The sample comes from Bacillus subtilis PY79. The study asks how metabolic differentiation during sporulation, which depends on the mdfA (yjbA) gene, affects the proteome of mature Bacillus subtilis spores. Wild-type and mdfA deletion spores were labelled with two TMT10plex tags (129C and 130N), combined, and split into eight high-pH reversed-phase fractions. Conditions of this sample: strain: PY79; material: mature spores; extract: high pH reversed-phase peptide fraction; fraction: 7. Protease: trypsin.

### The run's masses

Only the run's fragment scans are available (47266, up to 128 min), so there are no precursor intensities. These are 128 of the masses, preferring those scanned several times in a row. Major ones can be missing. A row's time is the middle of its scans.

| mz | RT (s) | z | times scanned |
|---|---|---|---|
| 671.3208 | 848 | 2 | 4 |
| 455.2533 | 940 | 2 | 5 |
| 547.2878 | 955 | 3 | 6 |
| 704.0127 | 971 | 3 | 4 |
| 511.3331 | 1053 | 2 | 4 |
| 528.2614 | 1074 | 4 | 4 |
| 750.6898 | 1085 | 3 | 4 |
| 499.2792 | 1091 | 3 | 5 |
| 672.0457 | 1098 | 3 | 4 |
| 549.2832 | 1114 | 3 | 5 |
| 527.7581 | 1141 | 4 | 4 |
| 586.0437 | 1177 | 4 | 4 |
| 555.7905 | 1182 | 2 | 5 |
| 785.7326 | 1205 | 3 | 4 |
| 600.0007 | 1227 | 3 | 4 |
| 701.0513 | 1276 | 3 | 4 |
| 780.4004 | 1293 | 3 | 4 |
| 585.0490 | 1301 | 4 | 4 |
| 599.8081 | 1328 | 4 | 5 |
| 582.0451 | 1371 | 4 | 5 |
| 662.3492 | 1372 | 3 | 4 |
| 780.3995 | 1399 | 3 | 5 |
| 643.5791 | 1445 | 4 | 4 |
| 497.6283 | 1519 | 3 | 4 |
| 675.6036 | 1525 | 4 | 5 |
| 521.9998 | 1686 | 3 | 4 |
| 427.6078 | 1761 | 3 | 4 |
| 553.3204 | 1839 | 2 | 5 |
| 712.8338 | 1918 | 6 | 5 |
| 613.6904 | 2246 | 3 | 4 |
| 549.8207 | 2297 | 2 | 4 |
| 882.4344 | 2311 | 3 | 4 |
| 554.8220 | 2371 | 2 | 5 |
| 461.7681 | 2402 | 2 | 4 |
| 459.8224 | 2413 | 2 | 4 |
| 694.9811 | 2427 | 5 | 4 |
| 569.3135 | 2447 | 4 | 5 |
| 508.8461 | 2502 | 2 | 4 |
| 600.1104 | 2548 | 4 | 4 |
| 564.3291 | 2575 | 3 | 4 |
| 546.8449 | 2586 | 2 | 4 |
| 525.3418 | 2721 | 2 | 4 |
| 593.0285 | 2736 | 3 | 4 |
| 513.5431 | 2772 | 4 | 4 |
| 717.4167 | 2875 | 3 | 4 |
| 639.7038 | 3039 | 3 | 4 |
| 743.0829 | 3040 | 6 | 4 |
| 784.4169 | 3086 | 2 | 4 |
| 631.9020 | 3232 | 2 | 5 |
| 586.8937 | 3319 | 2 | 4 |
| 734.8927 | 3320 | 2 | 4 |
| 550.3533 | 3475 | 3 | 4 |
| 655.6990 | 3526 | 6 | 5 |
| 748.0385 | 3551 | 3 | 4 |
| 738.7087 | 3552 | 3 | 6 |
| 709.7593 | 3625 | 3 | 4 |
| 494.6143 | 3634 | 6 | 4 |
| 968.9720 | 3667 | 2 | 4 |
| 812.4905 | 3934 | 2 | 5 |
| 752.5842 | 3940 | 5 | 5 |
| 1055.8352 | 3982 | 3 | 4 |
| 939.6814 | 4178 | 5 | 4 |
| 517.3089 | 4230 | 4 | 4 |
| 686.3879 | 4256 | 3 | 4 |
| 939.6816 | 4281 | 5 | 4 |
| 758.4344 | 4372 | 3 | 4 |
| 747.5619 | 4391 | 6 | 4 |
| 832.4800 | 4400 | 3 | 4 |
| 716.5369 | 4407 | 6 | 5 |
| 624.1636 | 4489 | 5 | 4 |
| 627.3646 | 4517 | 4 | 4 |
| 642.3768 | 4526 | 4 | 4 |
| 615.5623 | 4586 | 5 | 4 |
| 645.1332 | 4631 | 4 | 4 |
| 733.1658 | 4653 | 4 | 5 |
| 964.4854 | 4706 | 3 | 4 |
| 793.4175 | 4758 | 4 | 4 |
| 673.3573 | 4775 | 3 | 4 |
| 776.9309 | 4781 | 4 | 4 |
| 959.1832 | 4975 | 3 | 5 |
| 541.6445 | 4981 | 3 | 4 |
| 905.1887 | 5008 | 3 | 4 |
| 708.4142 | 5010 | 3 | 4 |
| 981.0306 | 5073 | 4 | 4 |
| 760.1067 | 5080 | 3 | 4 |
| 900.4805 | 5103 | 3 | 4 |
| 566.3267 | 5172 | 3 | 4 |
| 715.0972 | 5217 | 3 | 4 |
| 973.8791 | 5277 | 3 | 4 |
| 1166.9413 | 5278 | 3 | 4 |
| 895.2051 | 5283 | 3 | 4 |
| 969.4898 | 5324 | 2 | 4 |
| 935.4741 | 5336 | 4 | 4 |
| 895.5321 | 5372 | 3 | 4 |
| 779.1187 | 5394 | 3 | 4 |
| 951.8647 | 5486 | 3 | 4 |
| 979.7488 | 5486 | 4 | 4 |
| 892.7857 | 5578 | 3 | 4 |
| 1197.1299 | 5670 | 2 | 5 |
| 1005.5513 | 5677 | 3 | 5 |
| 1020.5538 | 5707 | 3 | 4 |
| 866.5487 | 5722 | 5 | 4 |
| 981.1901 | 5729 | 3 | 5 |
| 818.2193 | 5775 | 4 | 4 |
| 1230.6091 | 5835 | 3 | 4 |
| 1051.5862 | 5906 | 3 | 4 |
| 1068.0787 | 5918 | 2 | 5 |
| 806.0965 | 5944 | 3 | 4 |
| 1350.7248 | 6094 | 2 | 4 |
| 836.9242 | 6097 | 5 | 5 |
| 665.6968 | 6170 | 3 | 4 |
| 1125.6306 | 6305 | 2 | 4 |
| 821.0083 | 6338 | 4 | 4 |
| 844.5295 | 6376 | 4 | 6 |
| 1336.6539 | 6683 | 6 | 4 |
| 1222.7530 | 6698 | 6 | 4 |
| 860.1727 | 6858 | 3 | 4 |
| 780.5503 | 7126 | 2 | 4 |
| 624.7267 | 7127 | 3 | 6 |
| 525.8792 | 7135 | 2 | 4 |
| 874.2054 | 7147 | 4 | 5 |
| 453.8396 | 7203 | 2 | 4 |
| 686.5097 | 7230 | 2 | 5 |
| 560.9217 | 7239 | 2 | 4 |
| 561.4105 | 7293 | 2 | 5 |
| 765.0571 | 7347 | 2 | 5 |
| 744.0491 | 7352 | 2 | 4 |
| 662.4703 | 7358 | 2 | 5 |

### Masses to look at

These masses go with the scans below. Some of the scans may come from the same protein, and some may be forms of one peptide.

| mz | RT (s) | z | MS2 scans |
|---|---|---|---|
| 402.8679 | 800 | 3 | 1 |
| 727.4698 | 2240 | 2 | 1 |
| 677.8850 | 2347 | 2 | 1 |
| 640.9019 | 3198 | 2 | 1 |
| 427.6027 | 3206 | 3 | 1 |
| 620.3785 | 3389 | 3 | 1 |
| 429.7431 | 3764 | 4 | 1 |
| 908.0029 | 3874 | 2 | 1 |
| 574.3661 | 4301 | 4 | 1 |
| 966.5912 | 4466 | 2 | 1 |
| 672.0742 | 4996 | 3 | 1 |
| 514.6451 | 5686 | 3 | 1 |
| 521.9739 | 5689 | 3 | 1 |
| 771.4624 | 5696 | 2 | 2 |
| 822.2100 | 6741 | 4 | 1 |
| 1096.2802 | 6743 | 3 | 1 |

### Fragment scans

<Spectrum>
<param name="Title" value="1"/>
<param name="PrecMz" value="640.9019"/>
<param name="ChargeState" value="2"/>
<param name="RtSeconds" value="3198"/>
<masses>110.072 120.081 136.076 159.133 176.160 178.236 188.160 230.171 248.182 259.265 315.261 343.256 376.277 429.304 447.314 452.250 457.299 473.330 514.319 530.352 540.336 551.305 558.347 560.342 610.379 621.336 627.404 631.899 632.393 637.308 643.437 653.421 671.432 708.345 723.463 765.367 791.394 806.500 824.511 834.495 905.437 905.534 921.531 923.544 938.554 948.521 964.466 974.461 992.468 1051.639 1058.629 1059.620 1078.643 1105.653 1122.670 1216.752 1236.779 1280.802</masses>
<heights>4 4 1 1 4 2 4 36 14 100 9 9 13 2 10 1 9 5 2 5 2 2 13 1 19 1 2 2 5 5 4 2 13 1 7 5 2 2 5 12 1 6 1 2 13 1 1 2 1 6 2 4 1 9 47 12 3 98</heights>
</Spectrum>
Candidates:
* (+229.16)-LNTIYAK(+229.16) [99%]
Protein: Aspartate aminotransferase (aspB, P53001)
Ion assignments:
ion	m/z
imm. Y	136.076
tag ion	230.171
a1	315.261
b1	343.256
y1	376.277
a2	429.304
y2	447.314
b2	457.299
a3	530.352
b3-18	540.336
b3	558.347
y3	610.379
p-18^2	631.899
p-17^2	632.393
a4	643.437
b4-18	653.421
b4	671.432
y4	723.463
y5-18	806.500
y5	824.511
b5	834.495
b6	905.534
y6-17	921.531
y6	938.554
p	1280.802

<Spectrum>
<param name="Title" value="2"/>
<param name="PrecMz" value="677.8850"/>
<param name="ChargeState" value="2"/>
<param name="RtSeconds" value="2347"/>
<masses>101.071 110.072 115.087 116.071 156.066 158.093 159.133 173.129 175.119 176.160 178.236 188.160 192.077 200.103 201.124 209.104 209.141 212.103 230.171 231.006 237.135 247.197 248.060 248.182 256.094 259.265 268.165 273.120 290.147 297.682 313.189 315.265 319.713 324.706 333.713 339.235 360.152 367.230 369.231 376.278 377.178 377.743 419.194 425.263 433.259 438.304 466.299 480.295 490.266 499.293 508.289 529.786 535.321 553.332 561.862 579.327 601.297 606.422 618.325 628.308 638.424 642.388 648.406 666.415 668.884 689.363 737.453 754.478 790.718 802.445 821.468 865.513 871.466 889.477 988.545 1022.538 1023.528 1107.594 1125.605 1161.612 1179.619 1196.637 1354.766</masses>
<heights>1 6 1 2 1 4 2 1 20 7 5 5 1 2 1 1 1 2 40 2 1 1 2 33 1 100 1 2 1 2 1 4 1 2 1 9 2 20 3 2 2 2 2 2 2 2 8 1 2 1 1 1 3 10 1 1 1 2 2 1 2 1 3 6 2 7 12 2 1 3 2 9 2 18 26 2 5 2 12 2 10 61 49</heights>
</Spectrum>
Candidates:
* (+229.16)-HVSIAQLSDR [99%]
Protein: Aspartate aminotransferase (aspB, P53001)
Ion assignments:
ion	m/z
imm. Q	101.071
imm. H	110.072
y1-17	158.093
y1	175.119
tag ion	230.171
y2-17	273.120
y2	290.147
internal IAQ	313.189
a1	339.235
y3-17	360.152
b1	367.230
b5^2	369.231
y3	377.178
b6^2	433.259
a2	438.304
b2	466.299
y4	490.266
b3-18	535.321
b3	553.332
y5-17	601.297
y5	618.325
a4	638.424
b4-18	648.406
b4	666.415
p-18^2	668.884
y6	689.363
b5	737.453
y7	802.445
b6	865.513
y8-18	871.466
y8	889.477
y9	988.545
p	1354.766

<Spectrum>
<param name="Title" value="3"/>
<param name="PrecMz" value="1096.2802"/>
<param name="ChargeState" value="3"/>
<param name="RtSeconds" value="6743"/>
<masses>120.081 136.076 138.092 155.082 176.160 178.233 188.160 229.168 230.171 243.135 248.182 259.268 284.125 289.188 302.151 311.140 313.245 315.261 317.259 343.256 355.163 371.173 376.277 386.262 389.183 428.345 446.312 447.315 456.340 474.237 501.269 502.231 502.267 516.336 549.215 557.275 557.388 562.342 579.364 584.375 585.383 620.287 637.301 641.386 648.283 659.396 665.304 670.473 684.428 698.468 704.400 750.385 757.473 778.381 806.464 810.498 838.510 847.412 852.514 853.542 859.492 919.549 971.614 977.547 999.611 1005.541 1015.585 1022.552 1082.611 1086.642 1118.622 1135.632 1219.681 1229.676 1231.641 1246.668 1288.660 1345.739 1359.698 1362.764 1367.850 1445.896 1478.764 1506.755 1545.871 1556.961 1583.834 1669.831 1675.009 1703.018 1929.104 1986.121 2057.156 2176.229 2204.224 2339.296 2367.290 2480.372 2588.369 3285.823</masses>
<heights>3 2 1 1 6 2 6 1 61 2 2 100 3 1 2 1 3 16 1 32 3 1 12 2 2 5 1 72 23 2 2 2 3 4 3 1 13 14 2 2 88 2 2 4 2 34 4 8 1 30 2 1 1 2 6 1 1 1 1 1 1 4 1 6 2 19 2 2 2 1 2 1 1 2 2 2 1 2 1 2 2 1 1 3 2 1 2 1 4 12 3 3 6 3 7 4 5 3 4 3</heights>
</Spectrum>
Candidates:
* (+229.16)-LIEIPGFSC(+57.02)VK(+229.16)PEGAFYLFPN(+0.98)AK(+229.16) picked at isotope +1 [90%]
Protein: Aspartate aminotransferase (aspB, P53001)
Ion assignments:
ion	m/z
imm. F	120.081
imm. Y	136.076
internal PG	155.082
tag ion	230.171
internal IE	243.135
internal PEG	284.125
internal PGF	302.151
internal FY	311.140
a1	315.261
b1	343.256
internal PEGA	355.163
y1	376.277
internal PGFS	389.183
a2	428.345
y2	447.315
b2	456.340
internal PEGAF	502.231
internal PGFSC(+57.02)	549.215
a3	557.388
y3	562.342
b3	585.383
y4-18	641.386
internal PGFSC(+57.02)V	648.283
y4	659.396
a4	670.473
b4	698.468
internal SC(+57.02)VK(+229.16)	704.400
y5	806.464
y6	919.549
a7	971.614
b7	999.611
y7	1082.611
b8	1086.642
y8	1229.676
b9	1246.668
b10	1345.739
b20^2	1362.764
y12	1583.834
a11	1675.009
b11	1703.018
b13	1929.104
b14	1986.121
b15	2057.156
a16	2176.229
b16	2204.224
a17	2339.296
b17	2367.290
b18	2480.372
y19	2588.369
p	3285.823

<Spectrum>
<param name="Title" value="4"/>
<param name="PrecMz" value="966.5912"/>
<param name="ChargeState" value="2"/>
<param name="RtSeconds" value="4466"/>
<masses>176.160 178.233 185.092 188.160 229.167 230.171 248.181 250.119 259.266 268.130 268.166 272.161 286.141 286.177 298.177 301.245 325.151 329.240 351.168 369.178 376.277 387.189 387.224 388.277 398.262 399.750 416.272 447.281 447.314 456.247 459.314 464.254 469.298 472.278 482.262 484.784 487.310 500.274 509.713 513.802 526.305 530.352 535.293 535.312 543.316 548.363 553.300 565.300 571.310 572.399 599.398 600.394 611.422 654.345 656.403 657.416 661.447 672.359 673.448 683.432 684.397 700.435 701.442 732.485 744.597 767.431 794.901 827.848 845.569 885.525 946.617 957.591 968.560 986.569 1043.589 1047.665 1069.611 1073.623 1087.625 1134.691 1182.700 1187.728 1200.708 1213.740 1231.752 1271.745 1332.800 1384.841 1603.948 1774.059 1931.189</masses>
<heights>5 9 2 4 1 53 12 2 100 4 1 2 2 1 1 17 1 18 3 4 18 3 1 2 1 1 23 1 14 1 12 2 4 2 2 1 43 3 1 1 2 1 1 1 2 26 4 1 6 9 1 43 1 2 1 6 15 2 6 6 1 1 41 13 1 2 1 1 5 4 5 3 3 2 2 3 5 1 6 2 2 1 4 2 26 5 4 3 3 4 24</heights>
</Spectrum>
Candidates:
* (+229.16)-VSALTPSTTLAITAK(+229.16) [99%]
Protein: Aspartate aminotransferase (aspB, P53001)
Ion assignments:
ion	m/z
internal PS	185.092
tag ion	230.171
internal TPS-18	268.130
internal ALT-18	268.166
internal SAL	272.161
internal TPS	286.141
internal ALT	286.177
a1	301.245
b1	329.240
y1	376.277
internal TPST	387.189
internal TTLA	387.224
a2	388.277
b2-18	398.262
b2	416.272
y2	447.314
a3	459.314
b3-18	469.298
b3	487.310
internal PSTTL	500.274
y3-18	530.352
y3	548.363
internal PSTTLA	571.310
a4	572.399
b4	600.394
y4	661.447
a5	673.448
b5-18	683.432
b5	701.442
y5	732.485
y6	845.569
b7	885.525
y7	946.617
p-18^2	957.591
b8-18	968.560
b8	986.569
y8	1047.665
b9-18	1069.611
b9	1087.625
y9	1134.691
b10-18	1182.700
b10	1200.708
y10-18	1213.740
y10	1231.752
b11	1271.745
y11	1332.800
b12	1384.841
y14	1603.948

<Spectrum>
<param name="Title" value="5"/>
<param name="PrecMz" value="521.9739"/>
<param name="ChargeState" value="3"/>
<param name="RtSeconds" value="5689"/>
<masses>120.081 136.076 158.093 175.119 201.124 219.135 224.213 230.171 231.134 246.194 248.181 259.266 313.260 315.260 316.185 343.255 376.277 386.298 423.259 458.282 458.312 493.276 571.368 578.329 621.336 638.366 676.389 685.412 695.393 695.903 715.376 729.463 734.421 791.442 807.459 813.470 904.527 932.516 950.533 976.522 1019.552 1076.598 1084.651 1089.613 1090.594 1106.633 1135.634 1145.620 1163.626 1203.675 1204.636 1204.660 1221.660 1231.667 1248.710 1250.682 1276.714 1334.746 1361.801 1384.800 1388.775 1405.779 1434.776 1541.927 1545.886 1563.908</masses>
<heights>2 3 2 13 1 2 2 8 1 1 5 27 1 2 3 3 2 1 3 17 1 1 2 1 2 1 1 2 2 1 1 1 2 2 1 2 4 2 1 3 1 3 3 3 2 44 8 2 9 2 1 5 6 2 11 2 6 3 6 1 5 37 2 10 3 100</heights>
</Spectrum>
Candidates: unassigned

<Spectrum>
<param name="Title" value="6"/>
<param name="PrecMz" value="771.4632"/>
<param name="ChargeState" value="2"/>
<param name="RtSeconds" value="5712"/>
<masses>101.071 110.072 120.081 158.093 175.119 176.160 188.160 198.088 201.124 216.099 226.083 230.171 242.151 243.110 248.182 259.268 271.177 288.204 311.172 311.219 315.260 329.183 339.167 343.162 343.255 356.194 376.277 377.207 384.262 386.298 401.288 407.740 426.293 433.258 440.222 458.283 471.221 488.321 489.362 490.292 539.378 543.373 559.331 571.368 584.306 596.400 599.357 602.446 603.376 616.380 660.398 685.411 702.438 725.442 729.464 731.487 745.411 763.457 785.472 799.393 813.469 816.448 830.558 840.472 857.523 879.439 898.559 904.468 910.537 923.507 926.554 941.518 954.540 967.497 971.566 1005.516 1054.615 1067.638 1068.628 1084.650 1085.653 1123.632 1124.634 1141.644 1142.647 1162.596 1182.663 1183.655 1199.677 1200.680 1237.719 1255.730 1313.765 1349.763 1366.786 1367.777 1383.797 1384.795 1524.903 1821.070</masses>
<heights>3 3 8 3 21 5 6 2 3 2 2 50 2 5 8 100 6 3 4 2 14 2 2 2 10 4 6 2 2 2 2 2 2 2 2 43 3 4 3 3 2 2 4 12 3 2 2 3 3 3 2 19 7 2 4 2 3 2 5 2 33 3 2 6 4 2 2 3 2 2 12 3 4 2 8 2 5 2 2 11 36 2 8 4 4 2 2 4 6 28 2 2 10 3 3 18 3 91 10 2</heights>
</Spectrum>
Candidates:
* (+229.16)-IDINQLQSLLR [99%]
Protein: UPF0702 transmembrane protein YetF (yetF, O31533)
Ion assignments:
ion	m/z
imm. Q	101.071
y1-17	158.093
y1	175.119
tag ion	230.171
y2-17	271.177
y2	288.204
internal LQS-18	311.172
a1	315.260
internal LQS	329.183
internal DIN	343.162
b1	343.255
internal INQ	356.194
y3-17	384.262
y3	401.288
b2	458.283
internal DINQ	471.221
y4	488.321
a3	543.373
b3	571.368
y5-17	599.357
y5	616.380
b4	685.411
y6	729.464
a5	785.472
b5	813.469
y7	857.523
a6	898.559
b6	926.554
y8-17	954.540
y8	971.566
b7	1054.615
y9	1084.650
b8-18	1123.632
b8	1141.644
b8+i	1142.647
y10	1199.677

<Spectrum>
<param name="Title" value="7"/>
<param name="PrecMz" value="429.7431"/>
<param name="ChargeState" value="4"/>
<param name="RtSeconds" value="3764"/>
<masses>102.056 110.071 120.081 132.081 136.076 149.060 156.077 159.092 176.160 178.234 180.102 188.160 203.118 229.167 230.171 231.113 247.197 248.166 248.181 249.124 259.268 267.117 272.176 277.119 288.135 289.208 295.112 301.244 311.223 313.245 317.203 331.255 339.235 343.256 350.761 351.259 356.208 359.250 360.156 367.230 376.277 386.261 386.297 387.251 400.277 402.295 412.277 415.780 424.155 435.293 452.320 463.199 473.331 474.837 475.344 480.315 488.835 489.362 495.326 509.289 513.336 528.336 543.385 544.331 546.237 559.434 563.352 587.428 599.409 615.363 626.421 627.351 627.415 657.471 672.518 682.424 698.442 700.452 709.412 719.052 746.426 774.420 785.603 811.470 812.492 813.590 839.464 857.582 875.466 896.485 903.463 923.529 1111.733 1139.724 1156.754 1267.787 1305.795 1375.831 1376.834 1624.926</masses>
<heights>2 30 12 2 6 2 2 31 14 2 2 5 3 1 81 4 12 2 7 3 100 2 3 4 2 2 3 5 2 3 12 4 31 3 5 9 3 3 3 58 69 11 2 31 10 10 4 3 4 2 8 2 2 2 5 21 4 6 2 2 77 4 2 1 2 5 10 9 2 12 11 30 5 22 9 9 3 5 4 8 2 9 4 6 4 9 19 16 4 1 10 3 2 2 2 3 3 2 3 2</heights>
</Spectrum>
Candidates:
* (+229.16)-HIM(+15.99)FEWIHK(+229.16) picked at isotope +1 [99%]
Protein: RsbT co-antagonist protein RsbRD (rsbRD, P54504)
Ion assignments:
ion	m/z
imm. E	102.056
imm. H	110.071
imm. F	120.081
imm. W	159.092
tag ion	230.171
a1	339.235
y1-17	359.250
b1	367.230
y1	376.277
internal M(+15.99)FE	424.155
a2	452.320
internal FEW	463.199
b2	480.315
y2-18	495.326
y2	513.336
b3-64	563.352
y3	626.421
b3	627.351
a4	746.426
b4	774.420
b5-64	839.464
a5	875.466
b5	903.463
y5-18	923.529

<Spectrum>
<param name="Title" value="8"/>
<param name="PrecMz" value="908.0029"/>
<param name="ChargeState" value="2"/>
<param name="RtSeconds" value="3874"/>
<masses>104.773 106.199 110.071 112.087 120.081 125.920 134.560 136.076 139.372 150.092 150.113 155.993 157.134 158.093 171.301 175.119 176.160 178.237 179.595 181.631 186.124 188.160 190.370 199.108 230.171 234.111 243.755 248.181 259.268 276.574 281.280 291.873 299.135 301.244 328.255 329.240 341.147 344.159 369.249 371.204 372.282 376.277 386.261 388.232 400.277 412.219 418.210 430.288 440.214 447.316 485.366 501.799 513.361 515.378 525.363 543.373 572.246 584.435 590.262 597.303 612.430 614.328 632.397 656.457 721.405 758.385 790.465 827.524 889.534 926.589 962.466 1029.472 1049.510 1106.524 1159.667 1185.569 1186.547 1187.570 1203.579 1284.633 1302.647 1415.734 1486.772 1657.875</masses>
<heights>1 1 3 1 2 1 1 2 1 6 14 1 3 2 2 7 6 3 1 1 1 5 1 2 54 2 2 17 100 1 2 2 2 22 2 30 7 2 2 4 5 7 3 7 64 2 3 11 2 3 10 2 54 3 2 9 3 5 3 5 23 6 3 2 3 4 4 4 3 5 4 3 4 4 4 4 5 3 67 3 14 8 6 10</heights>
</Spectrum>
Candidates:
* (+229.16)-VAIVPGSGFGSPENVR [99%]
Protein: Aspartate aminotransferase (aspB, P53001)
Ion assignments:
ion	m/z
imm. R-17	112.087
imm. F	120.081
y1-17	158.093
y1	175.119
tag ion	230.171
internal PGSG	299.135
a1	301.244
b1	329.240
internal PEN	341.147
y3-17	371.204
a2	372.282
y3	388.232
b2	400.277
internal PENV	440.214
a3	485.366
b3	513.361
a4	584.435
y5-17	597.303
b4	612.430
y5	614.328
y7	758.385
y9	962.466
y10	1049.510
y11	1106.524
y12-18	1185.569
y12-17	1186.547
y12	1203.579
y13-18	1284.633
y13	1302.647
y14	1415.734
y15	1486.772

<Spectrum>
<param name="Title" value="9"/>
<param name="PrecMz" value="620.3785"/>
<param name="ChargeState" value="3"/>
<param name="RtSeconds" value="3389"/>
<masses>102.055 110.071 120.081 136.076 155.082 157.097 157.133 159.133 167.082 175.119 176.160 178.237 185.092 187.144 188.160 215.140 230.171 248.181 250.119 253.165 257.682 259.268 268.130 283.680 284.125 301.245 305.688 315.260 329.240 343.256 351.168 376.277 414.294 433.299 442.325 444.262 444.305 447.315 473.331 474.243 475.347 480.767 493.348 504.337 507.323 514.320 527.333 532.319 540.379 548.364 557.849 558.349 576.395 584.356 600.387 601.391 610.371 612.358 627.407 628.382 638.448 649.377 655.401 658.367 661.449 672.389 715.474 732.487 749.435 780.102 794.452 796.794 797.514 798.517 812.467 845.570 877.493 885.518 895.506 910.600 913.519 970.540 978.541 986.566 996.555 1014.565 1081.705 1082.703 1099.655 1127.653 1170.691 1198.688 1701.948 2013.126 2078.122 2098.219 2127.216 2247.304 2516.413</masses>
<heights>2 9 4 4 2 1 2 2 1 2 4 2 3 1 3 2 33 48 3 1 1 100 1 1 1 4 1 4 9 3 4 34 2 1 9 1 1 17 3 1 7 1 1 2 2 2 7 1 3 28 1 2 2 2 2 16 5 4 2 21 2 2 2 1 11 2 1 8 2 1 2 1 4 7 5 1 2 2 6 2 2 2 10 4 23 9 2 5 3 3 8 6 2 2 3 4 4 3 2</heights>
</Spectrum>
Against scan 4, this peptide measures about 73.05 Da lighter. Shared peaks include scan 4's y1, y2, y3, y4, y5 and y6. Moved by the same mass: that scan's b4 to 527.333 (b5 here), b5 to 628.382 (b6 here), b7 to 812.467 (b8 here), b8 to 913.519 (b9 here), b9 to 1014.565 (b10 here).
Candidates:
* RVSALTPSTTLAITAK(+229.16) [99%]
Protein: Aspartate aminotransferase (aspB, P53001)
Ion assignments:
ion	m/z
b2-17^2	120.081
tag ion	230.171
b6-18^2	305.688
y1	376.277
y2	447.315
b5	527.333
y3	548.364
a6	600.387
b6-18	610.371
b6	628.382
y4	661.449
y5	732.487
b8-18	794.452
b8	812.467
y6	845.570
a9	885.518
b9-18	895.506
b9	913.519
a10	986.566
b10-18	996.555
b10	1014.565
a11	1099.655
b11	1127.653
a12	1170.691
b12	1198.688

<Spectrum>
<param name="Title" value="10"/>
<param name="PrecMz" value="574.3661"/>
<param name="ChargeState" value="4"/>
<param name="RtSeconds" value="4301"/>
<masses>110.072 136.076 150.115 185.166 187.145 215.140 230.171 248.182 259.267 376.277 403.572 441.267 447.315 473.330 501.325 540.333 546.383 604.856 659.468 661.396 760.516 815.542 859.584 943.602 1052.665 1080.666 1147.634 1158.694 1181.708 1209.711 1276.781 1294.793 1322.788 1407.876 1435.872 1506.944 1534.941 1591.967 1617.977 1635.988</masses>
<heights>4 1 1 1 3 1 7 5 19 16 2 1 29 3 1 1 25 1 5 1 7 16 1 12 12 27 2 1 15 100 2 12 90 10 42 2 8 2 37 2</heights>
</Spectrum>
Candidates:
* (+229.16)-LK(+229.16)DQHELLVTIVAK(+229.16) [99%]
Protein: RsbT co-antagonist protein RsbRD (rsbRD, P54504)
Ion assignments:
ion	m/z
imm. H	110.072
internal TI-28	187.145
internal TI	215.140
tag ion	230.171
y1	376.277
y2	447.315
y3	546.383
y4	659.468
y5	760.516
b3	815.542
y6	859.584
b4	943.602
a5	1052.665
b5	1080.666
a6	1181.708
b6	1209.711
a7	1294.793
b7	1322.788
a8	1407.876
b8	1435.872
a9	1506.944
b9	1534.941
b10-18	1617.977
b10	1635.988

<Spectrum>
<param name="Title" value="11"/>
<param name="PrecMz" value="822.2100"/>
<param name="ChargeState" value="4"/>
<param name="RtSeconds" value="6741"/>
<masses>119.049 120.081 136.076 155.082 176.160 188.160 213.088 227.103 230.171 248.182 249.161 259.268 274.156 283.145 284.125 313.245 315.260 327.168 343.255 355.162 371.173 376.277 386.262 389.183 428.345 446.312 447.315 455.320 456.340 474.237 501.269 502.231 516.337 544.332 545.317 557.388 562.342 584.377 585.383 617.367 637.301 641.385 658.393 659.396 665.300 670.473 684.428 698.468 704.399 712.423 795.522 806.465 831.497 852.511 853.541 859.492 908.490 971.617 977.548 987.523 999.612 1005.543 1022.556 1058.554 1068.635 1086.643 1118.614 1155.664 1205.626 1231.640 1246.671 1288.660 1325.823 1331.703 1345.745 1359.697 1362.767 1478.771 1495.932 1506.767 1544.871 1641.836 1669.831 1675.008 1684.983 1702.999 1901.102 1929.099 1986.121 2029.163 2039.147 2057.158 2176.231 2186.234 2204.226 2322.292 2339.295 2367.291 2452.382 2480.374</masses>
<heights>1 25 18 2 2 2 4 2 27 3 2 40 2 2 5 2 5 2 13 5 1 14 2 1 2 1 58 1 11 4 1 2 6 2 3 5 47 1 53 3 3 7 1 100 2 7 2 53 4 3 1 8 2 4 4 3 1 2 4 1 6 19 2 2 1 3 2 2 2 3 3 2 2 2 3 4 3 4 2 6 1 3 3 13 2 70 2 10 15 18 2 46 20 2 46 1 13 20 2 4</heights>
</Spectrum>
Candidates:
* (+229.16)-LIEIPGFSC(+57.02)VK(+229.16)PEGAFYLFPN(+0.98)AK(+229.16) [99%]
Protein: Aspartate aminotransferase (aspB, P53001)
Ion assignments:
ion	m/z
imm. F	120.081
imm. Y	136.076
internal PG	155.082
internal PN(+0.98)	213.088
internal PE	227.103
tag ion	230.171
internal PEG	284.125
a1	315.260
b1	343.255
internal PEGA	355.162
y1	376.277
internal PGFS	389.183
a2	428.345
y2	447.315
internal K(+229.16)P	455.320
b2	456.340
internal PEGAF	502.231
y3-18	544.332
y3-17	545.317
a3	557.388
y3	562.342
b3	585.383
internal C(+57.02)VK(+229.16)	617.367
y4-18	641.385
y4	659.396
internal PEGAFY	665.300
a4	670.473
b4	698.468
internal SC(+57.02)VK(+229.16)	704.399
b5	795.522
y5	806.465
a7	971.617
b7	999.612
b8-18	1068.635
b8	1086.643
b9	1246.671
b10	1345.745
a11	1675.008
b11-18	1684.983
b11	1702.999
a13	1901.102
b13	1929.099
b14	1986.121
a15	2029.163
b15-18	2039.147
b15	2057.158
a16	2176.231
b16-18	2186.234
b16	2204.226
a17	2339.295
b17	2367.291
a18	2452.382
b18	2480.374

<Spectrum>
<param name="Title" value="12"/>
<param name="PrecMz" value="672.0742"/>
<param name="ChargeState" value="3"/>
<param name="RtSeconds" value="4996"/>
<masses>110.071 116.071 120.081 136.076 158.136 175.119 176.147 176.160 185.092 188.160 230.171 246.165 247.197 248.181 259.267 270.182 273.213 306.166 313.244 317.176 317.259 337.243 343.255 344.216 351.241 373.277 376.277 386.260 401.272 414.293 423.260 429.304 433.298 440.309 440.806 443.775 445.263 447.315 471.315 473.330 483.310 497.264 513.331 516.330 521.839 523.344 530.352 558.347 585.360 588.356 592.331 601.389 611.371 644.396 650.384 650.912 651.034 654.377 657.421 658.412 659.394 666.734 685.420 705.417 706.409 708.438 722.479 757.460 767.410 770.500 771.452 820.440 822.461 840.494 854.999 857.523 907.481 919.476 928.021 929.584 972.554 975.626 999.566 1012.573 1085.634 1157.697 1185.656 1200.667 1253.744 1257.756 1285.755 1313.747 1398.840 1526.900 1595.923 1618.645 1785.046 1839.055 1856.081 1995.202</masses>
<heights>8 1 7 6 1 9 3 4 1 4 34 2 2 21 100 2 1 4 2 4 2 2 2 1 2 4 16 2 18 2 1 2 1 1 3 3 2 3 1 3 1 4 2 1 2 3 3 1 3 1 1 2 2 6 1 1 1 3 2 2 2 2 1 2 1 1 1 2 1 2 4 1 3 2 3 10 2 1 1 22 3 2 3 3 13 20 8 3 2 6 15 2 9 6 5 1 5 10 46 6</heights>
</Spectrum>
Against scan 6, this peptide measures about 472.29 Da heavier. Shared peaks include scan 6's y1 and y7. Moved by the same mass: that scan's b4 to 1157.697 (b6 here), b5 to 1285.755 (b7 here), b6 to 1398.840 (b8 here), b7 to 1526.900 (b9 here).
Candidates:
* (+229.16)-NK(+229.16)IDIN(+0.98)QLQSLLR [99%]
Protein: UPF0702 transmembrane protein YetF (yetF, O31533)
Ion assignments:
ion	m/z
y1	175.119
tag ion	230.171
b1	344.216
b2^2	351.241
b5^2	521.839
y7-17	840.494
b11-18^2	854.999
y7	857.523
b4	929.584
y8	972.554
y9	1085.634
b6	1157.697
y10	1200.667
a7	1257.756
b7	1285.755
y11	1313.747
b8	1398.840
b9	1526.900
b10-18	1595.923

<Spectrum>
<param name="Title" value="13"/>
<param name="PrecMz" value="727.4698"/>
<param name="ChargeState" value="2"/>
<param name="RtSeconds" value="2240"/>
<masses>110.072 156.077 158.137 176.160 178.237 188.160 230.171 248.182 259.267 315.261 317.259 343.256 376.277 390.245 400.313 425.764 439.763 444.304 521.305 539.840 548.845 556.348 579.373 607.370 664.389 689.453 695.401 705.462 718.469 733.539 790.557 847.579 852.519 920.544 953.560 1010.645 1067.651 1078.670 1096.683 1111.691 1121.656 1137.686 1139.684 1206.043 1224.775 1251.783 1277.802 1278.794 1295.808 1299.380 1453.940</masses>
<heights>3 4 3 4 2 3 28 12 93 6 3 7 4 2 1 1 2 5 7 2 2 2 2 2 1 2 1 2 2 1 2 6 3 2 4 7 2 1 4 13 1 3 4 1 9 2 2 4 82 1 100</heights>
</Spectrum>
Candidates:
* (+229.16)-LTYGGK(+229.16)K(+229.16) [90%]
Protein: Aspartate aminotransferase (aspB, P53001)
Ion assignments:
ion	m/z
tag ion	230.171
a1	315.261
b1	343.256
y1	376.277
b2	444.304
b6^2	539.840
y6^2	556.348
a3	579.373
b3	607.370
b4	664.389
p-18^2	718.469
y2	733.539
y3	790.557
y4	847.579
y5	1010.645
b6	1078.670
y6	1111.691
p	1453.940

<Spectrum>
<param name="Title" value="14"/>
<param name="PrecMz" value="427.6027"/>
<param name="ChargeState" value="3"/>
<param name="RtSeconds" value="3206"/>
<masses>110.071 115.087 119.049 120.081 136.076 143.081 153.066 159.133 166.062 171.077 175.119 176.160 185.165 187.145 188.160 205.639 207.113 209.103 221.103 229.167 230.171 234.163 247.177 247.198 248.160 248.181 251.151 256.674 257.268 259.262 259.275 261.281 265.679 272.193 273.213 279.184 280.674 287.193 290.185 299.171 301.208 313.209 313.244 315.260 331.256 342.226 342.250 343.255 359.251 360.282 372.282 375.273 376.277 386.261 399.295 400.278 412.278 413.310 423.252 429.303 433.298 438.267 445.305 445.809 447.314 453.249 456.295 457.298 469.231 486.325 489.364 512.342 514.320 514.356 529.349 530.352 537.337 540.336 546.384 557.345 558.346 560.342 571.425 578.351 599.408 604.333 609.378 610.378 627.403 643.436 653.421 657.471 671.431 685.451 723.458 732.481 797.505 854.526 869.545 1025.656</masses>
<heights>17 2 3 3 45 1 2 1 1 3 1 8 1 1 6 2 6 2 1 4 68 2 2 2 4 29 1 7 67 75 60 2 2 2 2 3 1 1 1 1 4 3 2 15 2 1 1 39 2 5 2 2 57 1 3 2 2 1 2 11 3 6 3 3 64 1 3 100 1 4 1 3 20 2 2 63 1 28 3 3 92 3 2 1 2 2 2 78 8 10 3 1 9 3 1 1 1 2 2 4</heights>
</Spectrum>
Same neutral mass as scan 1, at another charge and at about the same time. The peaks in common include scan 1's b1, b2, b3, b4, y1, y2, y3 and y4.
Candidates:
* (+229.16)-LNTIYAK(+229.16) [99%]
Protein: Aspartate aminotransferase (aspB, P53001)
Ion assignments:
ion	m/z
imm. Y	136.076
tag ion	230.171
a1	315.260
b1	343.255
y1-17	359.251
y1	376.277
a2	429.303
y2	447.314
b2	457.298
a3	530.352
b3-18	540.336
b3	558.346
y3	610.378
a4	643.436
b4-18	653.421
b4	671.431
y4	723.458

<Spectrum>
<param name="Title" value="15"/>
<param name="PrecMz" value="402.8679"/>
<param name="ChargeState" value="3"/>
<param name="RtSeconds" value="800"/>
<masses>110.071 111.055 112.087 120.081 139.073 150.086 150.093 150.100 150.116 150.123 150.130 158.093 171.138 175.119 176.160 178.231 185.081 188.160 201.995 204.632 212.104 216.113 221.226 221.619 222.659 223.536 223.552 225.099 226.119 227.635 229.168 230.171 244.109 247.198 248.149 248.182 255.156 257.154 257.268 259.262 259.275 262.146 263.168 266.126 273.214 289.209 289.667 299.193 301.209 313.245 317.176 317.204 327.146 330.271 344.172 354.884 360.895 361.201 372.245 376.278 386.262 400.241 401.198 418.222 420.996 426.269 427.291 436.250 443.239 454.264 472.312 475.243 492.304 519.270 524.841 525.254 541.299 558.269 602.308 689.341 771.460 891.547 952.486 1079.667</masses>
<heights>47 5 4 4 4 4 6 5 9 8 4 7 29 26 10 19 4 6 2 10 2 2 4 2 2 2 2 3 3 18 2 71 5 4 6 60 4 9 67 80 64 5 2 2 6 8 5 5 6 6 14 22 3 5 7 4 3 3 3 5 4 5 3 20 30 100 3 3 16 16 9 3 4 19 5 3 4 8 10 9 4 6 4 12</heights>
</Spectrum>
Candidates:
* (+229.16)-SHSM(+15.99)TGWR [99%]
Protein: Aspartate aminotransferase (aspB, P53001) (or a close relative)
Ion assignments:
ion	m/z
imm. H	110.071
imm. R-17	112.087
y1-17	158.093
y1	175.119
b2^2	227.635
tag ion	230.171
b3-18^2	262.146
a1	289.209
b1	317.204
y2-17	344.172
y2	361.201
y3-17	401.198
y3	418.222
a2	426.269
b2-18	436.250
b2	454.264
y4	519.270
b3	541.299
y5-64	602.308
y6-64	689.341

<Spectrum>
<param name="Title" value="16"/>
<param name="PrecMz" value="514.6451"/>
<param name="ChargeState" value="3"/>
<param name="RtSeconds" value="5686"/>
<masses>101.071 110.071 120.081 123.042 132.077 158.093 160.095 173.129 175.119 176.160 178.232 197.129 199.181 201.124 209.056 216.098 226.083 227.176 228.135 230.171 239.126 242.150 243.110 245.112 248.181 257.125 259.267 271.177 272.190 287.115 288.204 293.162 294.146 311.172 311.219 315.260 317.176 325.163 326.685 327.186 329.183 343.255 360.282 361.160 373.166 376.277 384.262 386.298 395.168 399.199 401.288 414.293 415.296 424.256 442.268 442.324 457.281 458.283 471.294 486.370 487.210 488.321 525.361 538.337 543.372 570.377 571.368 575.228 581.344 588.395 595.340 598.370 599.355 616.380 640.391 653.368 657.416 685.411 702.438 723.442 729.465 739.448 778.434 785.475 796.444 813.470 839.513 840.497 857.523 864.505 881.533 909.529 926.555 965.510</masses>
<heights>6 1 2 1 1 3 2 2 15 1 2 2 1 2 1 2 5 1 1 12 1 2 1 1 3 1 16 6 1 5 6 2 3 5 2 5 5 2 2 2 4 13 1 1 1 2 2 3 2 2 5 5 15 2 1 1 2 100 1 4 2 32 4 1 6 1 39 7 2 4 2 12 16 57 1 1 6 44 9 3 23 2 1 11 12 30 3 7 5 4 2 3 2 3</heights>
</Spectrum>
Same neutral mass as scan 6, at another charge and at about the same time. The peaks in common include that scan's b6, y1, y2, y3, y4, y5, y6 and y7.
Candidates:
* (+229.16)-IDINQLQSLLR [99%]
Protein: UPF0702 transmembrane protein YetF (yetF, O31533)
Ion assignments:
ion	m/z
imm. Q	101.071
y1-17	158.093
internal SL-28	173.129
y1	175.119
internal LL-28	199.181
internal SL	201.124
internal QS	216.098
internal LL	227.176
internal IN	228.135
tag ion	230.171
internal QL	242.150
internal NQ	243.110
y2-17	271.177
y2	288.204
internal LQS-18	311.172
a1	315.260
internal LQS	329.183
b1	343.255
y3-17	384.262
y3	401.288
internal LQSL	442.268
b2	458.283
y4-17	471.294
y4	488.321
a3	543.372
b3	571.368
y5-18	598.370
y5-17	599.355
y5	616.380
a4	657.416
b4	685.411
y6	729.465
a5	785.475
b5-17	796.444
b5	813.470
y7-18	839.513
y7-17	840.497
y7	857.523
b6-17	909.529
b6	926.555

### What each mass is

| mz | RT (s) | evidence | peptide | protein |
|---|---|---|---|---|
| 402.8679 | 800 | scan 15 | (+229.16)-SHSM(+15.99)TGWR | aspB (or a close relative) |
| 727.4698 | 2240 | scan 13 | (+229.16)-LTYGGK(+229.16)K(+229.16) | aspB |
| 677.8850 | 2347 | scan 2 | (+229.16)-HVSIAQLSDR | aspB |
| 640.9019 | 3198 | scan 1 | (+229.16)-LNTIYAK(+229.16) | aspB |
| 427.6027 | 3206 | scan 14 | (+229.16)-LNTIYAK(+229.16) | aspB |
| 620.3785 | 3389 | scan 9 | RVSALTPSTTLAITAK(+229.16) | aspB |
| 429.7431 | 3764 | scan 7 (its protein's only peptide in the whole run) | (+229.16)-HIM(+15.99)FEWIHK(+229.16) picked at isotope +1 | rsbRD (rests on one peptide) |
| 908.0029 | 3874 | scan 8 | (+229.16)-VAIVPGSGFGSPENVR | aspB |
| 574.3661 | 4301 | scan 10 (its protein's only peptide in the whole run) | (+229.16)-LK(+229.16)DQHELLVTIVAK(+229.16) | rsbRD (rests on one peptide) |
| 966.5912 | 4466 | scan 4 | (+229.16)-VSALTPSTTLAITAK(+229.16) | aspB |
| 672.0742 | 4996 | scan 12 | (+229.16)-NK(+229.16)IDIN(+0.98)QLQSLLR | yetF |
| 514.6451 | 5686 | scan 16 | (+229.16)-IDINQLQSLLR | yetF |
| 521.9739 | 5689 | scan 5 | unknown | - |
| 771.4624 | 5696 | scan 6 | (+229.16)-IDINQLQSLLR | yetF |
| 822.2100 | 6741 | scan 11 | (+229.16)-LIEIPGFSC(+57.02)VK(+229.16)PEGAFYLFPN(+0.98)AK(+229.16) | aspB |
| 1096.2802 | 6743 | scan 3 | (+229.16)-LIEIPGFSC(+57.02)VK(+229.16)PEGAFYLFPN(+0.98)AK(+229.16) picked at isotope +1 | aspB |

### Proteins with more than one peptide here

- Scans 1, 2, 3, 4, 8, 9, 11, 13, 14 and 15: 8 peptides of Aspartate aminotransferase (aspB, P53001). These scans cover residues 6-21, 208-224, 238-245, 300-329 and 353-368 of its 393 residues. 1 of the peptides could also come from a close relative.
- Scans 6, 12 and 16: 2 peptides of UPF0702 transmembrane protein YetF (yetF, O31533). These scans cover residues 111-123 of its 231 residues.
- Scans 7 and 10: 2 peptides of RsbT co-antagonist protein RsbRD (rsbRD, P54504). These scans cover residues 43-56 and 97-105 of its 278 residues.